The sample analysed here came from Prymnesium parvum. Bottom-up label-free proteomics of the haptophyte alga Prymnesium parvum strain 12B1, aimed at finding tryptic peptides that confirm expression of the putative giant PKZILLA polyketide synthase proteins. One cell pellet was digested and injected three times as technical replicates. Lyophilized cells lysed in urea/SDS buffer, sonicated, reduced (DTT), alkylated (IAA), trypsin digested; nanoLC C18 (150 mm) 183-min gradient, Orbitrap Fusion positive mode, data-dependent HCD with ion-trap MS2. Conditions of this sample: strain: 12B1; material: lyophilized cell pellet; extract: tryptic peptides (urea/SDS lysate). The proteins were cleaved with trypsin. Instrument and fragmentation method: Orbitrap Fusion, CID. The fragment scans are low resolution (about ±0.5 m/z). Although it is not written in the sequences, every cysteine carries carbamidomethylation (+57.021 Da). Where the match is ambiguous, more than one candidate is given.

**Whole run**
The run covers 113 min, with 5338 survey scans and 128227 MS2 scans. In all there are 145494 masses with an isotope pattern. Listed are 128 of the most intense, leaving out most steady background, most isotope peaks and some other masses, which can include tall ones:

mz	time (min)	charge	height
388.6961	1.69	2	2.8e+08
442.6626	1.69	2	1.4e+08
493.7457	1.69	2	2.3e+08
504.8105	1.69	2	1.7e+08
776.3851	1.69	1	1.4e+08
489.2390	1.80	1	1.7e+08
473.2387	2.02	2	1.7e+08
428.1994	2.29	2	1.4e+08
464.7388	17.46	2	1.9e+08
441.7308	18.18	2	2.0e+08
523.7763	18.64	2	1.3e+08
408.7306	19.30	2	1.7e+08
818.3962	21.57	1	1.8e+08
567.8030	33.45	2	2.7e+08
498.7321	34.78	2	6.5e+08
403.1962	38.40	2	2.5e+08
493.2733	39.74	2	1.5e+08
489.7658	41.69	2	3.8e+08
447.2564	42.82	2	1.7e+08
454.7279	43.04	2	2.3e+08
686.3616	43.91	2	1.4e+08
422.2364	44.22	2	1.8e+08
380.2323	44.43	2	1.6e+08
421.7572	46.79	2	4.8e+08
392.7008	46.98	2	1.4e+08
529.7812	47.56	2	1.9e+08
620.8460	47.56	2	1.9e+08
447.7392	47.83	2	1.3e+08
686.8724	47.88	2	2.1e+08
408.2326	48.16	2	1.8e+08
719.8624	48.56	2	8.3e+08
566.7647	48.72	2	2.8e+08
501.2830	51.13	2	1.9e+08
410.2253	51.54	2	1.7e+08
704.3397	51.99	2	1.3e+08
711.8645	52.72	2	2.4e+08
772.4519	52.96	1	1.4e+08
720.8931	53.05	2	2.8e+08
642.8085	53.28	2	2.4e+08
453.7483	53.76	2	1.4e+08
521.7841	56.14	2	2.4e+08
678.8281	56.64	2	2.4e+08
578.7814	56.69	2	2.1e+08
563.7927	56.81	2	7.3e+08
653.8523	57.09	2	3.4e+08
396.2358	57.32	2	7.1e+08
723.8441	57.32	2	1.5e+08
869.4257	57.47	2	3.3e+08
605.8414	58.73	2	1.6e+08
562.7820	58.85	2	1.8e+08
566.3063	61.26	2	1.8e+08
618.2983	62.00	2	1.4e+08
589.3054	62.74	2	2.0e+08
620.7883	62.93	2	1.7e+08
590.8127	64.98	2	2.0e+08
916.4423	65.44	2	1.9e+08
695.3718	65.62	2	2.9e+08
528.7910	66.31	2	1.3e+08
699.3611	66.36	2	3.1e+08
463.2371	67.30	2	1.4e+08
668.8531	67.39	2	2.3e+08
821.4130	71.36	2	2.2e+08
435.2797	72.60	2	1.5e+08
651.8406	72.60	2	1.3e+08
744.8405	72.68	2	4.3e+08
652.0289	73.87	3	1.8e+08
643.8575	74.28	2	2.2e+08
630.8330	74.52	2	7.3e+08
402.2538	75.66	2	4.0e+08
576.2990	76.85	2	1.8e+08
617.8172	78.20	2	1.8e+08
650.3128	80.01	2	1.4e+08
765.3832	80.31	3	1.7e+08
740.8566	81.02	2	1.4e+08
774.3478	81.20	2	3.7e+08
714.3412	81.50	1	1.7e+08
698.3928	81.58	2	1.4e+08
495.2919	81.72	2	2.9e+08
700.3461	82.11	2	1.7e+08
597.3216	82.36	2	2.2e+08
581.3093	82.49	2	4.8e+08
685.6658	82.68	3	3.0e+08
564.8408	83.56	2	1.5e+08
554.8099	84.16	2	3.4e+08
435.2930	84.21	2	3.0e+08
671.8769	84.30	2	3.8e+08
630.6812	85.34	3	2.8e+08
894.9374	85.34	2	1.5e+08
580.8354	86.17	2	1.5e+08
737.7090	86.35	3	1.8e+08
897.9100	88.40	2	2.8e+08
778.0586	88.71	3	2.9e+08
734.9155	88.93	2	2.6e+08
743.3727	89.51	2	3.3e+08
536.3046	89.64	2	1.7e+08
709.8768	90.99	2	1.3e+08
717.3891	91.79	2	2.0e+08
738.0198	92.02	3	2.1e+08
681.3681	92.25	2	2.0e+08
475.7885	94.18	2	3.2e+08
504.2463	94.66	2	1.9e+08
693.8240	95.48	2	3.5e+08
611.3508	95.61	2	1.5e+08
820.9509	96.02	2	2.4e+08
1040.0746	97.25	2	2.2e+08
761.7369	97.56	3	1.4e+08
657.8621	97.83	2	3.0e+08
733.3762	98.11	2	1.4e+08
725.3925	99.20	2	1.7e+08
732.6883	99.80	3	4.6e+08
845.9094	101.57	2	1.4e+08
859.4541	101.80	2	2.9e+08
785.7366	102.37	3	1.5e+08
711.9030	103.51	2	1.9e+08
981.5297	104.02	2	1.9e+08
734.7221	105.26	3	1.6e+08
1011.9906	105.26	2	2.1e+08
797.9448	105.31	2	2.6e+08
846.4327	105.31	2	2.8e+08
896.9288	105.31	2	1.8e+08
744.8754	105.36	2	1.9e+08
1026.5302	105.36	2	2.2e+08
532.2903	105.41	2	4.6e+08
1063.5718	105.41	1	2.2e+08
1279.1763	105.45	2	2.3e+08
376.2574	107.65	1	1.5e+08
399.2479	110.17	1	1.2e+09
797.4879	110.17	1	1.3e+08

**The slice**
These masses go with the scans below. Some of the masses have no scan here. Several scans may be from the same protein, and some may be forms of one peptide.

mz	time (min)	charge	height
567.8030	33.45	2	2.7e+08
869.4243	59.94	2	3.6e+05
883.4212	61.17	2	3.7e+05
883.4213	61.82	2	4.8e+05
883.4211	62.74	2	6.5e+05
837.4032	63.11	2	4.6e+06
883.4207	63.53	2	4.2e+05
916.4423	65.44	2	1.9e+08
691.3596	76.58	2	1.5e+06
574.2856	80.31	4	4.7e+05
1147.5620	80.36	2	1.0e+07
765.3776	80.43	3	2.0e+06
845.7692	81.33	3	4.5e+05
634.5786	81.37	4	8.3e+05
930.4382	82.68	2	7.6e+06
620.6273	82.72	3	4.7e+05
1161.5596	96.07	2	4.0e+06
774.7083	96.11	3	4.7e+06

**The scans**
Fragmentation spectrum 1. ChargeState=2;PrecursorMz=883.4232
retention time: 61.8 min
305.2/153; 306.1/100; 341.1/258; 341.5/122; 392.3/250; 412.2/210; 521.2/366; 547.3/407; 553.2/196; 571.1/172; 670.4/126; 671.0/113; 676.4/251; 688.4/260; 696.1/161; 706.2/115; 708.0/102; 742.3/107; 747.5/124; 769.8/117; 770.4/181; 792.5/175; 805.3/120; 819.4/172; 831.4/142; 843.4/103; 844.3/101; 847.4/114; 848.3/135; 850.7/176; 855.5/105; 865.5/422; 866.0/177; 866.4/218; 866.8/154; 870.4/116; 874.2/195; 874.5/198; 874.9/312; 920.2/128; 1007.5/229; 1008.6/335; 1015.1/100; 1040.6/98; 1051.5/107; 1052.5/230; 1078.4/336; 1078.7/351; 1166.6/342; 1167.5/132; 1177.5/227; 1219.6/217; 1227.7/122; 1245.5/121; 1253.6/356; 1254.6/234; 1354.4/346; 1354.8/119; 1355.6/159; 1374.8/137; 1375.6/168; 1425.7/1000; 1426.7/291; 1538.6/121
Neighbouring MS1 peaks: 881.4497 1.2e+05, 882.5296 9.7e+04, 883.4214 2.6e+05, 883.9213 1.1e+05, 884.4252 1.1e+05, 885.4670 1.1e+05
Interpretation: NLIATSDS(+27.99)GSSAIESGTK [more likely than not, 75%] / NLIATSDSGS(+27.99)SAIESGTK [less likely, 10%]
Labelled peaks, assuming the first: 305.2 y3 +GTK, 392.3 y4 +S, 521.2 y5 +E, 792.5 y8 +SAI, 1051.5 y11 +S(+27.99)GS, 1166.6 y12 +D, 1253.6 y13 +S, 1354.4 y14 +T, 1425.7 y15 +A, 1538.6 y16 +I, 341.1 b3 +NLI, 412.2 b4 +A, 1245.5 b13, 1374.8 b14 +E, 688.4 y7-NH3, 870.4 b9-NH3, 1227.7 b13-H2O, 874.5 parent-H2O²⁺, 1167.5 y12+i, 1254.6 y13+i, 1426.7 y15+i

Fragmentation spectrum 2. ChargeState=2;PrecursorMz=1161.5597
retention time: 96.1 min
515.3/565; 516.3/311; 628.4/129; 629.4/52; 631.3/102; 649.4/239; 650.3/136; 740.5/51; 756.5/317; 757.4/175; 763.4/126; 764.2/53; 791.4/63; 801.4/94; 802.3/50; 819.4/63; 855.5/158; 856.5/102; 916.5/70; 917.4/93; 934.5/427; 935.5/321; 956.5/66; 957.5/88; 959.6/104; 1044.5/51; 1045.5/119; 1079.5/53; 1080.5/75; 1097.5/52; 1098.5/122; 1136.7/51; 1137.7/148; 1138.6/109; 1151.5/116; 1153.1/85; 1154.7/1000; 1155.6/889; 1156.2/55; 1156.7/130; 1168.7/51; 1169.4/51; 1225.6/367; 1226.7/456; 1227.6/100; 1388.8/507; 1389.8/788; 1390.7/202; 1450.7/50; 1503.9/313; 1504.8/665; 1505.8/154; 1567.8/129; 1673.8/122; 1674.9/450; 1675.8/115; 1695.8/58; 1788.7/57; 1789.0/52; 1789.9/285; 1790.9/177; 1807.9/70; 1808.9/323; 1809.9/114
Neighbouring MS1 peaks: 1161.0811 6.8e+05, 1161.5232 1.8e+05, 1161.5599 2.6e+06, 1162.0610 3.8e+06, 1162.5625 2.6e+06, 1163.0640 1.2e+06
Interpretation: (+27.99)-FTEKDGIDYAPTTVQLPGGER [highly likely, 85%]
Labelled peaks: 515.3 y5, 628.4 y6 +L, 756.5 y7 +Q, 855.5 y8 +V, 956.5 y9 +T, 1154.7 y11 +PT, 1225.6 y12 +A, 1388.8 y13 +Y, 1503.9 y14 +D, 1673.8 y16 +GI, 1789.0 y17 +D, 649.4 b5, 819.4 b7 +GI, 934.5 b8 +D, 1097.5 b9 +Y, 1168.7 b10 +A, 1807.9 b16, 1136.7 y11-H2O, 1137.7 y11-NH3, 631.3 b5-H2O, 801.4 b7-H2O, 916.5 b8-H2O, 917.4 b8-NH3, 1079.5 b9-H2O, 1080.5 b9-NH3, 1151.5 b10-NH3, 1450.7 b13-NH3, 1789.9 b16-H2O, 791.4 a7, 629.4 y6+i, 757.4 y7+i, 856.5 y8+i, 935.5 b8+i, 1138.6 y11-NH3+i, 1155.6 y11+i

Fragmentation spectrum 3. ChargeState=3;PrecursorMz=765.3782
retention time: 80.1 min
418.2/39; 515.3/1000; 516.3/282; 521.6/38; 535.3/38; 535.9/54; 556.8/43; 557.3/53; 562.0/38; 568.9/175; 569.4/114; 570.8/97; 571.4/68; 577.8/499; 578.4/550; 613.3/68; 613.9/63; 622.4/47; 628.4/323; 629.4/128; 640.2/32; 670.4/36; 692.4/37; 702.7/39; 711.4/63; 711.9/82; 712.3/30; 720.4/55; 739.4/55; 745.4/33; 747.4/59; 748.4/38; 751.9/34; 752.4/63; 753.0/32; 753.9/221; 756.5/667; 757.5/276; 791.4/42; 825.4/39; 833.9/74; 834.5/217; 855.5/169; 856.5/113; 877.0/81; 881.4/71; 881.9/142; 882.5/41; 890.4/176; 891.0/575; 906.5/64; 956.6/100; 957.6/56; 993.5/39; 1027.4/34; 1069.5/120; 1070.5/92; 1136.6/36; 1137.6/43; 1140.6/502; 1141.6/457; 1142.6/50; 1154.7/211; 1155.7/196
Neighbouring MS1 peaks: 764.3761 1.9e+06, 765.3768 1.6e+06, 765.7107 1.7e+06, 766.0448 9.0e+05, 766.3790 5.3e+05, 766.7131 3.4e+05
Compared with scan 2, the neutral mass is about 27.99 Da lighter. Recurring here: that scan's y5, y6, y7, y8, y9 and y11. Moved by the same mass: scan 2's b7 to 791.4, b8 to 906.5, b9 to 1069.5, b10 to 1140.6.
Interpretation: FTEKDGIDYAPTTVQLPGGER [almost certain, 99%]
Labelled peaks: 418.2 y4, 515.3 y5 +P, 628.4 y6 +L, 756.5 y7 +Q, 855.5 y8 +V, 956.6 y9 +T, 1154.7 y11 +PT, 577.8 y11²⁺, 613.3 y12²⁺ +A, 752.4 y14²⁺ +DY, 791.4 b7, 906.5 b8 +D, 1069.5 b9 +Y, 535.3 b9²⁺, 1140.6 b10 +A, 570.8 b10²⁺, 720.4 b13²⁺ +PTT, 833.9 b15²⁺ +VQ, 890.4 b16²⁺ +L, 739.4 y7-NH3, 1136.6 y11-H2O, 568.9 y11-H2O²⁺, 516.3 y5+i, 629.4 y6+i, 757.5 y7+i, 856.5 y8+i, 957.6 y9+i, 1070.5 b9+i, 1141.6 b10+i

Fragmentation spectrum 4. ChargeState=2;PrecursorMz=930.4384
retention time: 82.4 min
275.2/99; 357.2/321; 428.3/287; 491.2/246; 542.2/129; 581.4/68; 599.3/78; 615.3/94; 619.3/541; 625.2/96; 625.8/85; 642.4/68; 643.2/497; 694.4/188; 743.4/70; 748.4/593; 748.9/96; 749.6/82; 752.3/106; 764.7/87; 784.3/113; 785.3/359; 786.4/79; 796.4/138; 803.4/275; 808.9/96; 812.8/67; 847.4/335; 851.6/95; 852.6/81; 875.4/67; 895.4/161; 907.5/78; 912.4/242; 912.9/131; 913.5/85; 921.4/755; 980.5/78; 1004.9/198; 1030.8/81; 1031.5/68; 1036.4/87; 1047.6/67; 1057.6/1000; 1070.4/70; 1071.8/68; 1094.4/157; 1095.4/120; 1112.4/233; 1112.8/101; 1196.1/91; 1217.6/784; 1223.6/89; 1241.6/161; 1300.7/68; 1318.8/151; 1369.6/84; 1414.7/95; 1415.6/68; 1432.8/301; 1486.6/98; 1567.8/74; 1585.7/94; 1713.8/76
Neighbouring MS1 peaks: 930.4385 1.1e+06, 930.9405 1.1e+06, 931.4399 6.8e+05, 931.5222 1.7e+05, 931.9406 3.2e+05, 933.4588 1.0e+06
Interpretation: (+27.99)-GTGLANTCPIVEGASEGAK [highly likely, 85%]
Labelled peaks: 275.2 y3 +GAK, 491.2 y5 +SE, 619.3 y7 +GA, 748.4 y8 +E, 847.4 y9 +V, 1057.6 y11 +PI, 1217.6 y12 +C, 1318.8 y13 +T, 1432.8 y14 +N, 808.9 y16²⁺ +LA, 357.2 b4, 428.3 b5 +A, 542.2 b6 +N, 643.2 b7 +T, 803.4 b8 +C, 1241.6 b12, 1369.6 b14 +GA, 1585.7 b16 +SE, 1713.8 b18 +GA, 1300.7 y13-H2O, 1414.7 y14-H2O, 1486.6 y15-NH3, 743.4 y15-H2O²⁺, 625.2 b7-H2O, 785.3 b8-H2O, 1223.6 b12-H2O, 1567.8 b16-H2O, 615.3 a7, 921.4 parent-H2O²⁺

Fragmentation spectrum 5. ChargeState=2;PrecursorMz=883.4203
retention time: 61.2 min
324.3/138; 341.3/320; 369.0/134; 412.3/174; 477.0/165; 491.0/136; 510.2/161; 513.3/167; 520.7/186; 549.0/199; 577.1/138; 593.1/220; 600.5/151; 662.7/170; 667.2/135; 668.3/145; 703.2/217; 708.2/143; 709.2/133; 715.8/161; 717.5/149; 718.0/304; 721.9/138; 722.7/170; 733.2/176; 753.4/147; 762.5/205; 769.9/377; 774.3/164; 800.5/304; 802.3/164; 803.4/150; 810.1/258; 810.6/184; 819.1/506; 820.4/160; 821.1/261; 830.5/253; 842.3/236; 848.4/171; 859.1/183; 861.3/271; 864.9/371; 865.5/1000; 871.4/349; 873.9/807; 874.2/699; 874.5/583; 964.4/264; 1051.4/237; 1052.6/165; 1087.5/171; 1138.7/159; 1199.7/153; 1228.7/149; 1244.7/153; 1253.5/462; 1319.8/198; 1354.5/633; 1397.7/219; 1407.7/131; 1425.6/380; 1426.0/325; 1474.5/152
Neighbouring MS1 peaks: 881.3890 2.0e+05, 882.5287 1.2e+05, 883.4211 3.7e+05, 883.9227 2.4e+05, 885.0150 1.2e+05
Interpretation: NLIATSDSGSSAIES(+27.99)GTK [about even, 55%] / NLIATSDSGSSAIESGT(+27.99)K [less likely, 35%]
Labelled peaks, assuming the first: 549.0 y5, 733.2 y7 +AI, 820.4 y8 +S, 964.4 y10 +GS, 1051.4 y11 +S, 1253.5 y13 +SD, 1354.5 y14 +T, 1425.6 y15 +A, 769.9 y16²⁺ +I, 341.3 b3 +NLI, 412.3 b4 +A, 513.3 b5 +T, 802.3 b8 +SDS, 842.3 b9-NH3, 1087.5 b12-NH3, 774.3 a8, 874.2 parent-H2O²⁺

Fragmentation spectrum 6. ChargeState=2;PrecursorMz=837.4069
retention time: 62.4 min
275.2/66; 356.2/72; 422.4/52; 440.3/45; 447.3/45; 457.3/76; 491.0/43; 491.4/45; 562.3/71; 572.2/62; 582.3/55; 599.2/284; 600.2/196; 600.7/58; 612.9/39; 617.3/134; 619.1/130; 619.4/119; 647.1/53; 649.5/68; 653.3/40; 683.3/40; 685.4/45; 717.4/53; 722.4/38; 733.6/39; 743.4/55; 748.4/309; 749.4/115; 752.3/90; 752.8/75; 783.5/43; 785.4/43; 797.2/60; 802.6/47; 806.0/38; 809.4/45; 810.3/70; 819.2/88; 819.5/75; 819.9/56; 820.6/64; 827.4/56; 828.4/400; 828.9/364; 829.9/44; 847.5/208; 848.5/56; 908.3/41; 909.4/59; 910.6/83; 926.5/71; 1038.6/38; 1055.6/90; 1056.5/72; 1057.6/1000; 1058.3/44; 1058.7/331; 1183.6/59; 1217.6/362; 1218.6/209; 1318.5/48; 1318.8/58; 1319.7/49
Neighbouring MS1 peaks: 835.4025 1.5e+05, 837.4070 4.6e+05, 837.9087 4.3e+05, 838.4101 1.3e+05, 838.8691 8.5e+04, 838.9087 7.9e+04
Against scan 4, this peptide measures about 186.06 Da lighter. The peaks in common include scan 4's y3, y5, y7, y8, y9, y11, y12 and y13. Moved by the same mass: scan 4's b6 to 356.2 (b4 here), b7 to 457.3 (b5 here), b8 to 617.3 (b6 here), b12 to 1055.6 (b10 here), b14 to 1183.6 (b12 here).
Interpretation: GLANTCPIVEGASEGAK [almost certain, 99%]
Labelled peaks: 275.2 y3 +GAK, 491.4 y5 +SE, 562.3 y6 +A, 619.1 y7 +G, 748.4 y8 +E, 847.5 y9 +V, 1057.6 y11 +PI, 1217.6 y12 +C, 1318.8 y13 +T, 752.3 y15²⁺ +AN, 356.2 b4, 457.3 b5 +T, 617.3 b6 +C, 827.4 b8 +PI, 926.5 b9 +V, 1055.6 b10 +E, 1183.6 b12 +GA, 440.3 b5-NH3, 599.2 b6-H2O, 809.4 b8-H2O, 810.3 b8-NH3, 909.4 b9-NH3, 1038.6 b10-NH3, 828.4 parent-H2O²⁺, 749.4 y8+i, 848.5 y9+i, 1056.5 b10+i, 1218.6 y12+i, 1319.7 y13+i

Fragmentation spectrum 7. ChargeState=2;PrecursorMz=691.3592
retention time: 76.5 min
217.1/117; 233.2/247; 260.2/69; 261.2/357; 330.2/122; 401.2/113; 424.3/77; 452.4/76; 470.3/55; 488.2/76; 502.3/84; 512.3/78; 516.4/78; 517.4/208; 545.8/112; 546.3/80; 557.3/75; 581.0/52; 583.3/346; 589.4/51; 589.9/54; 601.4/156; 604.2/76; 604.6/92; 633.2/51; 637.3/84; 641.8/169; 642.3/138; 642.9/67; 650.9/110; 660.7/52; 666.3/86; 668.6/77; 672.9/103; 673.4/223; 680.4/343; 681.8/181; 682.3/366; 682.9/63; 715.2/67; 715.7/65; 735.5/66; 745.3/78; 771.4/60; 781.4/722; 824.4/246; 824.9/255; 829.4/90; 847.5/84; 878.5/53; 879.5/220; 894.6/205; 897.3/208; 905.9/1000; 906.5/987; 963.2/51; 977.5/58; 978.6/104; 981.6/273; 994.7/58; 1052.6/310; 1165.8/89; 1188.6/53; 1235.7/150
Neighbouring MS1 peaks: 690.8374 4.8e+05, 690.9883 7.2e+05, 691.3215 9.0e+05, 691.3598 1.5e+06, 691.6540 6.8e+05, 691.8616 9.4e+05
Interpretation: SEIASLTYEQIK [almost certain, 99%]
Labelled peaks: 260.2 y2 +IK, 517.4 y4 +EQ, 680.4 y5 +Y, 781.4 y6 +T, 894.6 y7 +L, 981.6 y8 +S, 1052.6 y9 +A, 1165.8 y10 +I, 217.1 b2 +SE, 330.2 b3 +I, 401.2 b4 +A, 488.2 b5 +S, 601.4 b6 +L, 1235.7 b11, 470.3 b5-H2O, 847.5 b8-H2O, 977.5 b9-NH3, 583.3 b6-H2O or y10²⁺, 682.3 parent-H2O²⁺

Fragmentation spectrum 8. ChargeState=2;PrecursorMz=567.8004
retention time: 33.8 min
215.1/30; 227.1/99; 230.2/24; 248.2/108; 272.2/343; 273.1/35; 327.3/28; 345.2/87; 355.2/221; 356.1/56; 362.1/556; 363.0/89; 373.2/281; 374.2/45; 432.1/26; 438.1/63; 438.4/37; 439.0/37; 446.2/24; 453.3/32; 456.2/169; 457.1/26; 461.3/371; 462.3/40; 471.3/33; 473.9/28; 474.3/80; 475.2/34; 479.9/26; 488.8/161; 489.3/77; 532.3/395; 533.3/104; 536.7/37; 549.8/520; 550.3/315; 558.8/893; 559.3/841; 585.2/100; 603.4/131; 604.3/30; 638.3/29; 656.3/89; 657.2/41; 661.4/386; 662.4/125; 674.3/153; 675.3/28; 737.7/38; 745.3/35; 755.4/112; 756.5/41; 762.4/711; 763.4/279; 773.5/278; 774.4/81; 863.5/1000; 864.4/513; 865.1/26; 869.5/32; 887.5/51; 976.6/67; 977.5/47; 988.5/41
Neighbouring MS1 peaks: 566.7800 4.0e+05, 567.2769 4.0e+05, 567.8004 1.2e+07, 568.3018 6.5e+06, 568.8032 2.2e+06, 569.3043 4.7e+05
Interpretation: TGLTTEAVNTK [almost certain, 99%]
Labelled peaks: 248.2 y2 +TK, 362.1 y3 +N, 461.3 y4 +V, 532.3 y5 +A, 661.4 y6 +E, 762.4 y7 +T, 863.5 y8 +T, 976.6 y9 +L, 488.8 y9²⁺, 272.2 b3 +TGL, 373.2 b4 +T, 474.3 b5 +T, 603.4 b6 +E, 674.3 b7 +A, 773.5 b8 +V, 887.5 b9 +N, 988.5 b10 +T, 230.2 y2-H2O, 355.2 b4-H2O, 456.2 b5-H2O, 585.2 b6-H2O, 656.3 b7-H2O, 755.4 b8-H2O, 869.5 b9-H2O, 345.2 a4 or y3-NH3, 558.8 parent-H2O²⁺, 356.1 b4-H2O+i, 363.0 y3+i, 374.2 b4+i, 457.1 b5-H2O+i, 462.3 y4+i, 475.2 b5+i, 533.3 y5+i, 604.3 b6+i, 657.2 b7-H2O+i, 662.4 y6+i, 675.3 b7+i, 756.5 b8-H2O+i, 763.4 y7+i, 774.4 b8+i, 864.4 y8+i, 977.5 y9+i

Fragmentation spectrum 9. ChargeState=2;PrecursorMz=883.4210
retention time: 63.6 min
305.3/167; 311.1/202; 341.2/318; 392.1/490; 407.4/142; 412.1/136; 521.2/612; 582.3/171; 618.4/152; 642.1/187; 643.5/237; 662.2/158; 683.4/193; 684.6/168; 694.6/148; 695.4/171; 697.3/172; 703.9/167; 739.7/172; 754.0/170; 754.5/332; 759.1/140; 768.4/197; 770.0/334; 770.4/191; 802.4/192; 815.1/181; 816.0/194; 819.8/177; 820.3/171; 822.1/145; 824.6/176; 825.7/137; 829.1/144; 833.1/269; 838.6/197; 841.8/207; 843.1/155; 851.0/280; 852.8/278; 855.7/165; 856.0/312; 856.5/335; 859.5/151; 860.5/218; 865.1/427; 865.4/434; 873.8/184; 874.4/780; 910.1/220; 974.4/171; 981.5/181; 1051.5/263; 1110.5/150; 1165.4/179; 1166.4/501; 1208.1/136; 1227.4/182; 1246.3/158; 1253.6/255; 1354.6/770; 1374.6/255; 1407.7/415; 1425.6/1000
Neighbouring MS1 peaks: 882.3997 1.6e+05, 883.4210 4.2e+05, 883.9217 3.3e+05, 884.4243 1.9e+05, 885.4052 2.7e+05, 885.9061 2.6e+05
Interpretation: NLIATSDSGSS(+27.99)AIESGTK [about even, 50%] / NLIATSDSGS(+27.99)SAIESGTK [less likely, 25%]
Labelled peaks, assuming the first: 392.1 y4, 521.2 y5 +E, 820.3 y8 +S(+27.99)AI, 1051.5 y11 +SGS, 1166.4 y12 +D, 1253.6 y13 +S, 1354.6 y14 +T, 1425.6 y15 +A, 770.0 y16²⁺ +I, 341.2 b3 +NLI, 412.1 b4 +A, 802.4 b8, 859.5 b9 +G, 1374.6 b14, 582.3 b6-H2O, 697.3 b7-H2O, 874.4 parent-H2O²⁺

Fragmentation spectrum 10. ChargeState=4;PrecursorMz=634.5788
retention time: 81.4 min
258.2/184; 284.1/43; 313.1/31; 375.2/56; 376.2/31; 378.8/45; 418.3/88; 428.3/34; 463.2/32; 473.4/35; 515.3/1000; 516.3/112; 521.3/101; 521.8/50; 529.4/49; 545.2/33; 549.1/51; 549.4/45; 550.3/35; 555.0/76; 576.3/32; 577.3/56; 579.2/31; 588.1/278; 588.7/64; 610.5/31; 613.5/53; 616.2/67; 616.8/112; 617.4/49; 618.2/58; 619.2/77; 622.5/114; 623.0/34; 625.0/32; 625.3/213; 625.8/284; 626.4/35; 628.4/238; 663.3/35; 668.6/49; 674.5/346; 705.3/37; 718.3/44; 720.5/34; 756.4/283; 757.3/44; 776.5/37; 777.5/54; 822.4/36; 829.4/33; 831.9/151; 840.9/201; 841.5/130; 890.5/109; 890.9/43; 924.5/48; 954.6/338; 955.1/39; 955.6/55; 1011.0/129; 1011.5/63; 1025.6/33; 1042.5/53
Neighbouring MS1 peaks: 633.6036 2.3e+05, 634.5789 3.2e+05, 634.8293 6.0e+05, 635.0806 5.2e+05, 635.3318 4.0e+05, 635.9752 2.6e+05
Against scan 3, this peptide measures about 241.17 Da heavier. The peaks in common include scan 3's y4, y5, y6, y7 and y12²⁺. Shifted by that mass, divided by the ion's charge: scan 3's b13²⁺ to 840.9 (b15²⁺ here), b15²⁺ to 954.6 (b17²⁺ here), b16²⁺ to 1011.0 (b18²⁺ here).
Interpretation: LKFTEKDGIDYAPTTVQLPGGER [highly likely, 90%]
Labelled peaks: 418.3 y4, 515.3 y5 +P, 258.2 y5²⁺, 628.4 y6 +L, 756.4 y7 +Q, 378.8 y7²⁺, 428.3 y8²⁺ +V, 529.4 y10²⁺ +TT, 613.5 y12²⁺ +AP, 840.9 b15²⁺, 890.5 b16²⁺ +V, 954.6 b17²⁺ +Q, 1011.0 b18²⁺ +L, 674.5 b18³⁺, 473.4 b4-NH3, 831.9 b15-H2O²⁺, 516.3 y5+i, 757.3 y7+i

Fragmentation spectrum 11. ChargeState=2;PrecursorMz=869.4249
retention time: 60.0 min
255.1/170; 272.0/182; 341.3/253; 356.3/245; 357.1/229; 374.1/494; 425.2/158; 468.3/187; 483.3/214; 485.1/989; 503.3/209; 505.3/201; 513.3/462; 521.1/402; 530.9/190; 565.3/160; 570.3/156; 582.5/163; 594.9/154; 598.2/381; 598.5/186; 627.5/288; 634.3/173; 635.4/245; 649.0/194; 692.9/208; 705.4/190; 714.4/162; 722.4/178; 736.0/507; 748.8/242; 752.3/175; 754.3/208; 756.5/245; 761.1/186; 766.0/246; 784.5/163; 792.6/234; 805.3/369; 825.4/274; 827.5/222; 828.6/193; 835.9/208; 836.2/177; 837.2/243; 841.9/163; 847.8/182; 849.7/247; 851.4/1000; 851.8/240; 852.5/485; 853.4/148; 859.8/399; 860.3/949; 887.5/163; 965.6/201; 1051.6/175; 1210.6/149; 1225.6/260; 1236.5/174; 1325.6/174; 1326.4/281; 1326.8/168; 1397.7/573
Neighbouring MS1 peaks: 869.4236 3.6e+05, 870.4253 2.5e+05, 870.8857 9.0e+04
Interpretation: NLIATSDSGSSAIESGTK [almost certain, 99%]
Labelled peaks: 521.1 y5, 634.3 y6 +I, 705.4 y7 +A, 792.6 y8 +S, 1225.6 y13, 1326.4 y14 +T, 1397.7 y15 +A, 341.3 b3 +NLI, 513.3 b5 +AT, 582.5 b6-H2O, 784.5 b8-H2O, 503.3 y5-H2O or y11-H2O²⁺, 860.3 parent-H2O²⁺

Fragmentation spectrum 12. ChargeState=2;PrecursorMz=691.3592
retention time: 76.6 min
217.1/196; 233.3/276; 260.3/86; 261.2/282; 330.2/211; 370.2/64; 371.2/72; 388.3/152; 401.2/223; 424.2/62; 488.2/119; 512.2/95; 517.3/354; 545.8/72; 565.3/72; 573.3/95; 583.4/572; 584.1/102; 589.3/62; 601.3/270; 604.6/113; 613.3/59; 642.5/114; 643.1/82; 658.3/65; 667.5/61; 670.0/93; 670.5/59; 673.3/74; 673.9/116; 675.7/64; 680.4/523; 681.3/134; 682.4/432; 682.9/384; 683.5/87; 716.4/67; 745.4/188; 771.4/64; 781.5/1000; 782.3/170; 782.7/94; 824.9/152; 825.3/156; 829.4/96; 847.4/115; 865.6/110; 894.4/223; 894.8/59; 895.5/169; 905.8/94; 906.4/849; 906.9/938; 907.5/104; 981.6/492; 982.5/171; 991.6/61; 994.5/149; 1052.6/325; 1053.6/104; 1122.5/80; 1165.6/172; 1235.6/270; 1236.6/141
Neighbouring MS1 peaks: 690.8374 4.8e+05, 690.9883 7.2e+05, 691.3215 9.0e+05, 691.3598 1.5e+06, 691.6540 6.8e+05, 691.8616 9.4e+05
The same precursor as scan 7 and at about the same time. Shared peaks include scan 7's y2, y4, y5, y6, y7, y8, y9 and y10.
Interpretation: SEIASLTYEQIK [almost certain, 99%]
Labelled peaks: 260.3 y2 +IK, 388.3 y3 +Q, 517.3 y4 +E, 680.4 y5 +Y, 781.5 y6 +T, 894.4 y7 +L, 981.6 y8 +S, 1052.6 y9 +A, 1165.6 y10 +I, 583.4 y10²⁺, 217.1 b2 +SE, 330.2 b3 +I, 401.2 b4 +A, 488.2 b5 +S, 601.3 b6 +L, 994.5 b9 +TYE, 1122.5 b10 +Q, 1235.6 b11 +I, 370.2 y3-H2O, 371.2 y3-NH3, 847.4 b8-H2O, 573.3 a6, 682.4 parent-H2O²⁺, 681.3 y5+i, 782.3 y6+i, 982.5 y8+i, 1053.6 y9+i, 1236.6 b11+i

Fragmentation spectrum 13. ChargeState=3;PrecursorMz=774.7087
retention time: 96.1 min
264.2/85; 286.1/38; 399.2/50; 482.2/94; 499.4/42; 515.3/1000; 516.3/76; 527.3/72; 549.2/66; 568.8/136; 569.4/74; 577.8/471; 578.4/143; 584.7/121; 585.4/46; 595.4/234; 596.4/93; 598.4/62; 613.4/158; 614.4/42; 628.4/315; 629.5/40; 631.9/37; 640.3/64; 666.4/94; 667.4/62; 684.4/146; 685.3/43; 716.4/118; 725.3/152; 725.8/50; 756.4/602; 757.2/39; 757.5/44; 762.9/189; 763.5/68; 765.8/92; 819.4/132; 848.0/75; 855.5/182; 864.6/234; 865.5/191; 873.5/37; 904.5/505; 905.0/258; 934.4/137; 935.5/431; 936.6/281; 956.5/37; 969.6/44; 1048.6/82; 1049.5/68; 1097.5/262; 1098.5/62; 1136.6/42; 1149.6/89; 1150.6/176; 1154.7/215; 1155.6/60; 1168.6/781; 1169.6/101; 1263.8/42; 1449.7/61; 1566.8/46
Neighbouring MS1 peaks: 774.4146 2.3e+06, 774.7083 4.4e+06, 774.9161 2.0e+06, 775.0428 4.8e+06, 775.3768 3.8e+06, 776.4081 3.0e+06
Interpretation: (+27.99)-FTEKDGIDYAPTTVQLPGGER [less likely, 35%]
Labelled peaks: 515.3 y5, 628.4 y6 +L, 756.4 y7 +Q, 855.5 y8 +V, 956.5 y9 +T, 1154.7 y11 +PT, 577.8 y11²⁺, 613.4 y12²⁺ +A, 716.4 y20³⁺, 819.4 b7, 934.4 b8 +D, 1097.5 b9 +Y, 549.2 b9²⁺, 1168.6 b10 +A, 584.7 b10²⁺, 1566.8 b14, 848.0 b15²⁺ +Q, 904.5 b16²⁺ +L, 286.1 y2-H2O, 1136.6 y11-H2O, 568.8 y11-H2O²⁺, 1150.6 b10-H2O, 1449.7 b13-H2O, 725.3 b13-H2O²⁺, 629.5 y6+i, 1098.5 b9+i, 1155.6 y11+i, 1169.6 b10+i

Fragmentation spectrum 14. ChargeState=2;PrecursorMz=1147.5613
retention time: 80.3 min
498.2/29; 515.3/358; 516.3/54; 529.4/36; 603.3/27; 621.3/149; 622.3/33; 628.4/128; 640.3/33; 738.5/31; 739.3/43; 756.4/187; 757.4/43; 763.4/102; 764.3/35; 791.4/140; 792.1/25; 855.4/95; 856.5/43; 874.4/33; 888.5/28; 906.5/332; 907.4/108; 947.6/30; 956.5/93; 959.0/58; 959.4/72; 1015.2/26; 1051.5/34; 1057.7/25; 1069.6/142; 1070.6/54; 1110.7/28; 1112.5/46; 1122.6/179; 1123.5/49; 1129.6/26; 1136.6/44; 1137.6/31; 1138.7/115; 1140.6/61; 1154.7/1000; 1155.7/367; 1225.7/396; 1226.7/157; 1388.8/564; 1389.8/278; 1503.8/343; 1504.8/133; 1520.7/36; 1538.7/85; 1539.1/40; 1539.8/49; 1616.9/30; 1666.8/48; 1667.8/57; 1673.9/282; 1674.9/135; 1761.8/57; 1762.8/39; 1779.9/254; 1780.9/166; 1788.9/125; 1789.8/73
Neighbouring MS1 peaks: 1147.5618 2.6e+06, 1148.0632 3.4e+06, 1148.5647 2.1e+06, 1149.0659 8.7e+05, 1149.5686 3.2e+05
Same neutral mass as scan 3, in a different charge state and at about the same time. The peaks in common include that scan's b9, b10, y5, y6, y7, y8, y9 and y11.
Interpretation: FTEKDGIDYAPTTVQLPGGER [almost certain, 99%]
Labelled peaks: 515.3 y5, 628.4 y6 +L, 756.4 y7 +Q, 855.4 y8 +V, 956.5 y9 +T, 1057.7 y10 +T, 529.4 y10²⁺, 1154.7 y11 +P, 1225.7 y12 +A, 1388.8 y13 +Y, 1503.8 y14 +D, 1616.9 y15 +I, 1673.9 y16 +G, 1788.9 y17 +D, 621.3 b5, 791.4 b7 +GI, 906.5 b8 +D, 1069.6 b9 +Y, 1140.6 b10 +A, 1538.7 b14, 1666.8 b15 +Q, 1779.9 b16 +L, 498.2 y5-NH3, 738.5 y7-H2O, 739.3 y7-NH3, 1136.6 y11-H2O, 603.3 b5-H2O, 888.5 b8-H2O, 1051.5 b9-H2O, 1122.6 b10-H2O, 1520.7 b14-H2O, 1761.8 b16-H2O, 763.4 a7, 1112.5 a10, 1138.7 parent-H2O²⁺, 516.3 y5+i, 622.3 b5+i, 757.4 y7+i, 856.5 y8+i, 907.4 b8+i, 1070.6 b9+i, 1155.7 y11+i, 1226.7 y12+i, 1389.8 y13+i, 1504.8 y14+i, 1667.8 b15+i, 1674.9 y16+i, 1780.9 b16+i, 1789.8 y17+i

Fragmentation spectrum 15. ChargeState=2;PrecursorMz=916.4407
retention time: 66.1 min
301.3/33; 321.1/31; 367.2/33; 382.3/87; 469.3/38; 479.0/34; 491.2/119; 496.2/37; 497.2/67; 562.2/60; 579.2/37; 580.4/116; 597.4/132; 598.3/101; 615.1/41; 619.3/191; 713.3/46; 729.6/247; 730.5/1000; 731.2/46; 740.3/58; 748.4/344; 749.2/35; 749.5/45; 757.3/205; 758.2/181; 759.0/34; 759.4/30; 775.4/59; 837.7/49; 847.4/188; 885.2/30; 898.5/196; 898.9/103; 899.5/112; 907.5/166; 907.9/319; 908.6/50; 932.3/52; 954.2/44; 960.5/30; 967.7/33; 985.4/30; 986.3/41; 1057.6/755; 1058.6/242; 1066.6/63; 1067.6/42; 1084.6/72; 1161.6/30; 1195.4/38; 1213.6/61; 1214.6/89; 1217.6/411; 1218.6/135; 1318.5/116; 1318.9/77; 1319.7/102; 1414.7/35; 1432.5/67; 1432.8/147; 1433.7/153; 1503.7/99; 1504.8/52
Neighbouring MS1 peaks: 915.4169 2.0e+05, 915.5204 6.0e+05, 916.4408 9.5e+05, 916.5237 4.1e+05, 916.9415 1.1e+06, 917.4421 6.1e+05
Compared with scan 4, this peptide measures about 28.00 Da lighter. The peaks in common include scan 4's y5, y7, y8, y9, y11, y12, y13 and y14. Moved by the same mass: that scan's b8 to 775.4, b12 to 1213.6.
Interpretation: GTGLANTCPIVEGASEGAK [almost certain, 99%]
Labelled peaks: 491.2 y5, 562.2 y6 +A, 619.3 y7 +G, 748.4 y8 +E, 847.4 y9 +V, 960.5 y10 +I, 1057.6 y11 +P, 1217.6 y12 +C, 1318.5 y13 +T, 1432.8 y14 +N, 1503.7 y15 +A, 775.4 b8, 985.4 b10 +PI, 1084.6 b11 +V, 1213.6 b12 +E, 1414.7 y14-H2O, 382.3 b5-H2O, 496.2 b6-H2O, 497.2 b6-NH3, 597.4 b7-H2O, 757.3 b8-H2O, 1066.6 b11-H2O, 301.3 a4, 907.9 parent-H2O²⁺, 1058.6 y11+i, 1218.6 y12+i, 1433.7 y14+i, 1504.8 y15+i

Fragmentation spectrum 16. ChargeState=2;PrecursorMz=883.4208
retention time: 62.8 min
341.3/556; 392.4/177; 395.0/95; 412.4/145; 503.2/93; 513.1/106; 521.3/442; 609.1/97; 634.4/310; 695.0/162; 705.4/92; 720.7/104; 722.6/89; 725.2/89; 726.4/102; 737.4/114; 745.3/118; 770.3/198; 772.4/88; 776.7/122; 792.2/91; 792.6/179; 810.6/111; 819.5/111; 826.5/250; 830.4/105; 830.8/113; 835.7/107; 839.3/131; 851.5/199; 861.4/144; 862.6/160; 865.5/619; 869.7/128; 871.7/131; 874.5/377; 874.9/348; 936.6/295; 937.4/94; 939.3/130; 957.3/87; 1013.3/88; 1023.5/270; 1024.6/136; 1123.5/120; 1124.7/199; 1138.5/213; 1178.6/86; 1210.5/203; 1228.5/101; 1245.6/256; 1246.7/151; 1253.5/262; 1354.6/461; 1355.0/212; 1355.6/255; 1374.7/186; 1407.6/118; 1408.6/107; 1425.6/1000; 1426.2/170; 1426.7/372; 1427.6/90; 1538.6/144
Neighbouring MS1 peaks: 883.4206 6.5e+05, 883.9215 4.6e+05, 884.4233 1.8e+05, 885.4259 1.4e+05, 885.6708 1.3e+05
Compared with scan 11, this peptide measures about 27.99 Da heavier. Recurring here: that scan's b3, b5, y5, y6, y7 and y8. Moved by the same mass: scan 11's y13 to 1253.5, y14 to 1354.6, y15 to 1425.6.
Interpretation: NLIATS(+27.99)DSGSSAIESGTK [highly likely, 90%]
Labelled peaks: 392.4 y4, 521.3 y5 +E, 634.4 y6 +I, 705.4 y7 +A, 792.6 y8 +S, 936.6 y10 +GS, 1023.5 y11 +S, 1138.5 y12 +D, 1253.5 y13 +S(+27.99), 1354.6 y14 +T, 1425.6 y15 +A, 1538.6 y16 +I, 826.5 y17²⁺ +L, 341.3 b3 +NLI, 412.4 b4 +A, 513.1 b5 +T, 830.4 b8 +S(+27.99)DS, 1245.6 b13, 1374.7 b14 +E, 861.4 y9-H2O, 1407.6 y15-H2O, 726.4 b7-NH3, 503.2 y5-H2O or y11-H2O²⁺, 874.5 parent-H2O²⁺, 1024.6 y11+i, 1246.7 b13+i, 1408.6 y15-H2O+i

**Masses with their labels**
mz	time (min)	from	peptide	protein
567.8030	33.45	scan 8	TGLTTEAVNTK	Uncharacterized protein (A0AB34JM48)
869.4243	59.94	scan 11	NLIATSDSGSSAIESGTK	Uncharacterized protein (A0AB34JM48)
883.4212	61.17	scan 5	NLIATSDSGSSAIES(+27.99)GTK (site uncertain)	Uncharacterized protein (A0AB34JM48)
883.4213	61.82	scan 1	NLIATSDS(+27.99)GSSAIESGTK (site uncertain)	Uncharacterized protein (A0AB34JM48)
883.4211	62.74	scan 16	NLIATS(+27.99)DSGSSAIESGTK	Uncharacterized protein (A0AB34JM48)
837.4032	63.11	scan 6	GLANTCPIVEGASEGAK	Uncharacterized protein (A0AB34JM48)
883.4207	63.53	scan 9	NLIATSDSGSS(+27.99)AIESGTK (uncertain)	Uncharacterized protein (A0AB34JM48), if the peptide is right
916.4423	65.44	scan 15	GTGLANTCPIVEGASEGAK	Uncharacterized protein (A0AB34JM48)
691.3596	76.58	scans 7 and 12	SEIASLTYEQIK	Uncharacterized protein (A0AB34JM48)
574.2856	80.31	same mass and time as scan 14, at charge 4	FTEKDGIDYAPTTVQLPGGER	Uncharacterized protein (A0AB34JM48)
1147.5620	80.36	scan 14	FTEKDGIDYAPTTVQLPGGER	Uncharacterized protein (A0AB34JM48)
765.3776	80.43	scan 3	FTEKDGIDYAPTTVQLPGGER	Uncharacterized protein (A0AB34JM48)
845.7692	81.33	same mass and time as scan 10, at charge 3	LKFTEKDGIDYAPTTVQLPGGER	Uncharacterized protein (A0AB34JM48)
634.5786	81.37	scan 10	LKFTEKDGIDYAPTTVQLPGGER	Uncharacterized protein (A0AB34JM48)
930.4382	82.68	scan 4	(+27.99)-GTGLANTCPIVEGASEGAK	Uncharacterized protein (A0AB34JM48)
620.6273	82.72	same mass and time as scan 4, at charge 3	(+27.99)-GTGLANTCPIVEGASEGAK	Uncharacterized protein (A0AB34JM48)
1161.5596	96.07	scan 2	(+27.99)-FTEKDGIDYAPTTVQLPGGER	Uncharacterized protein (A0AB34JM48)
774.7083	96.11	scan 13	(+27.99)-FTEKDGIDYAPTTVQLPGGER (only a guess)	Uncharacterized protein (A0AB34JM48), if the peptide is right

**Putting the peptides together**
- Scans 1, 2, 3, 4, 5, 6, 7, 8, 10, 11, 12, 14, 15 and 16: 7 peptides of Uncharacterized protein (AB1Y20_017967, A0AB34JM48). These scans cover residues 62-92, 123-133, 156-178 and 187-204 of its 312 residues. Scans 9 and 13 may belong here too.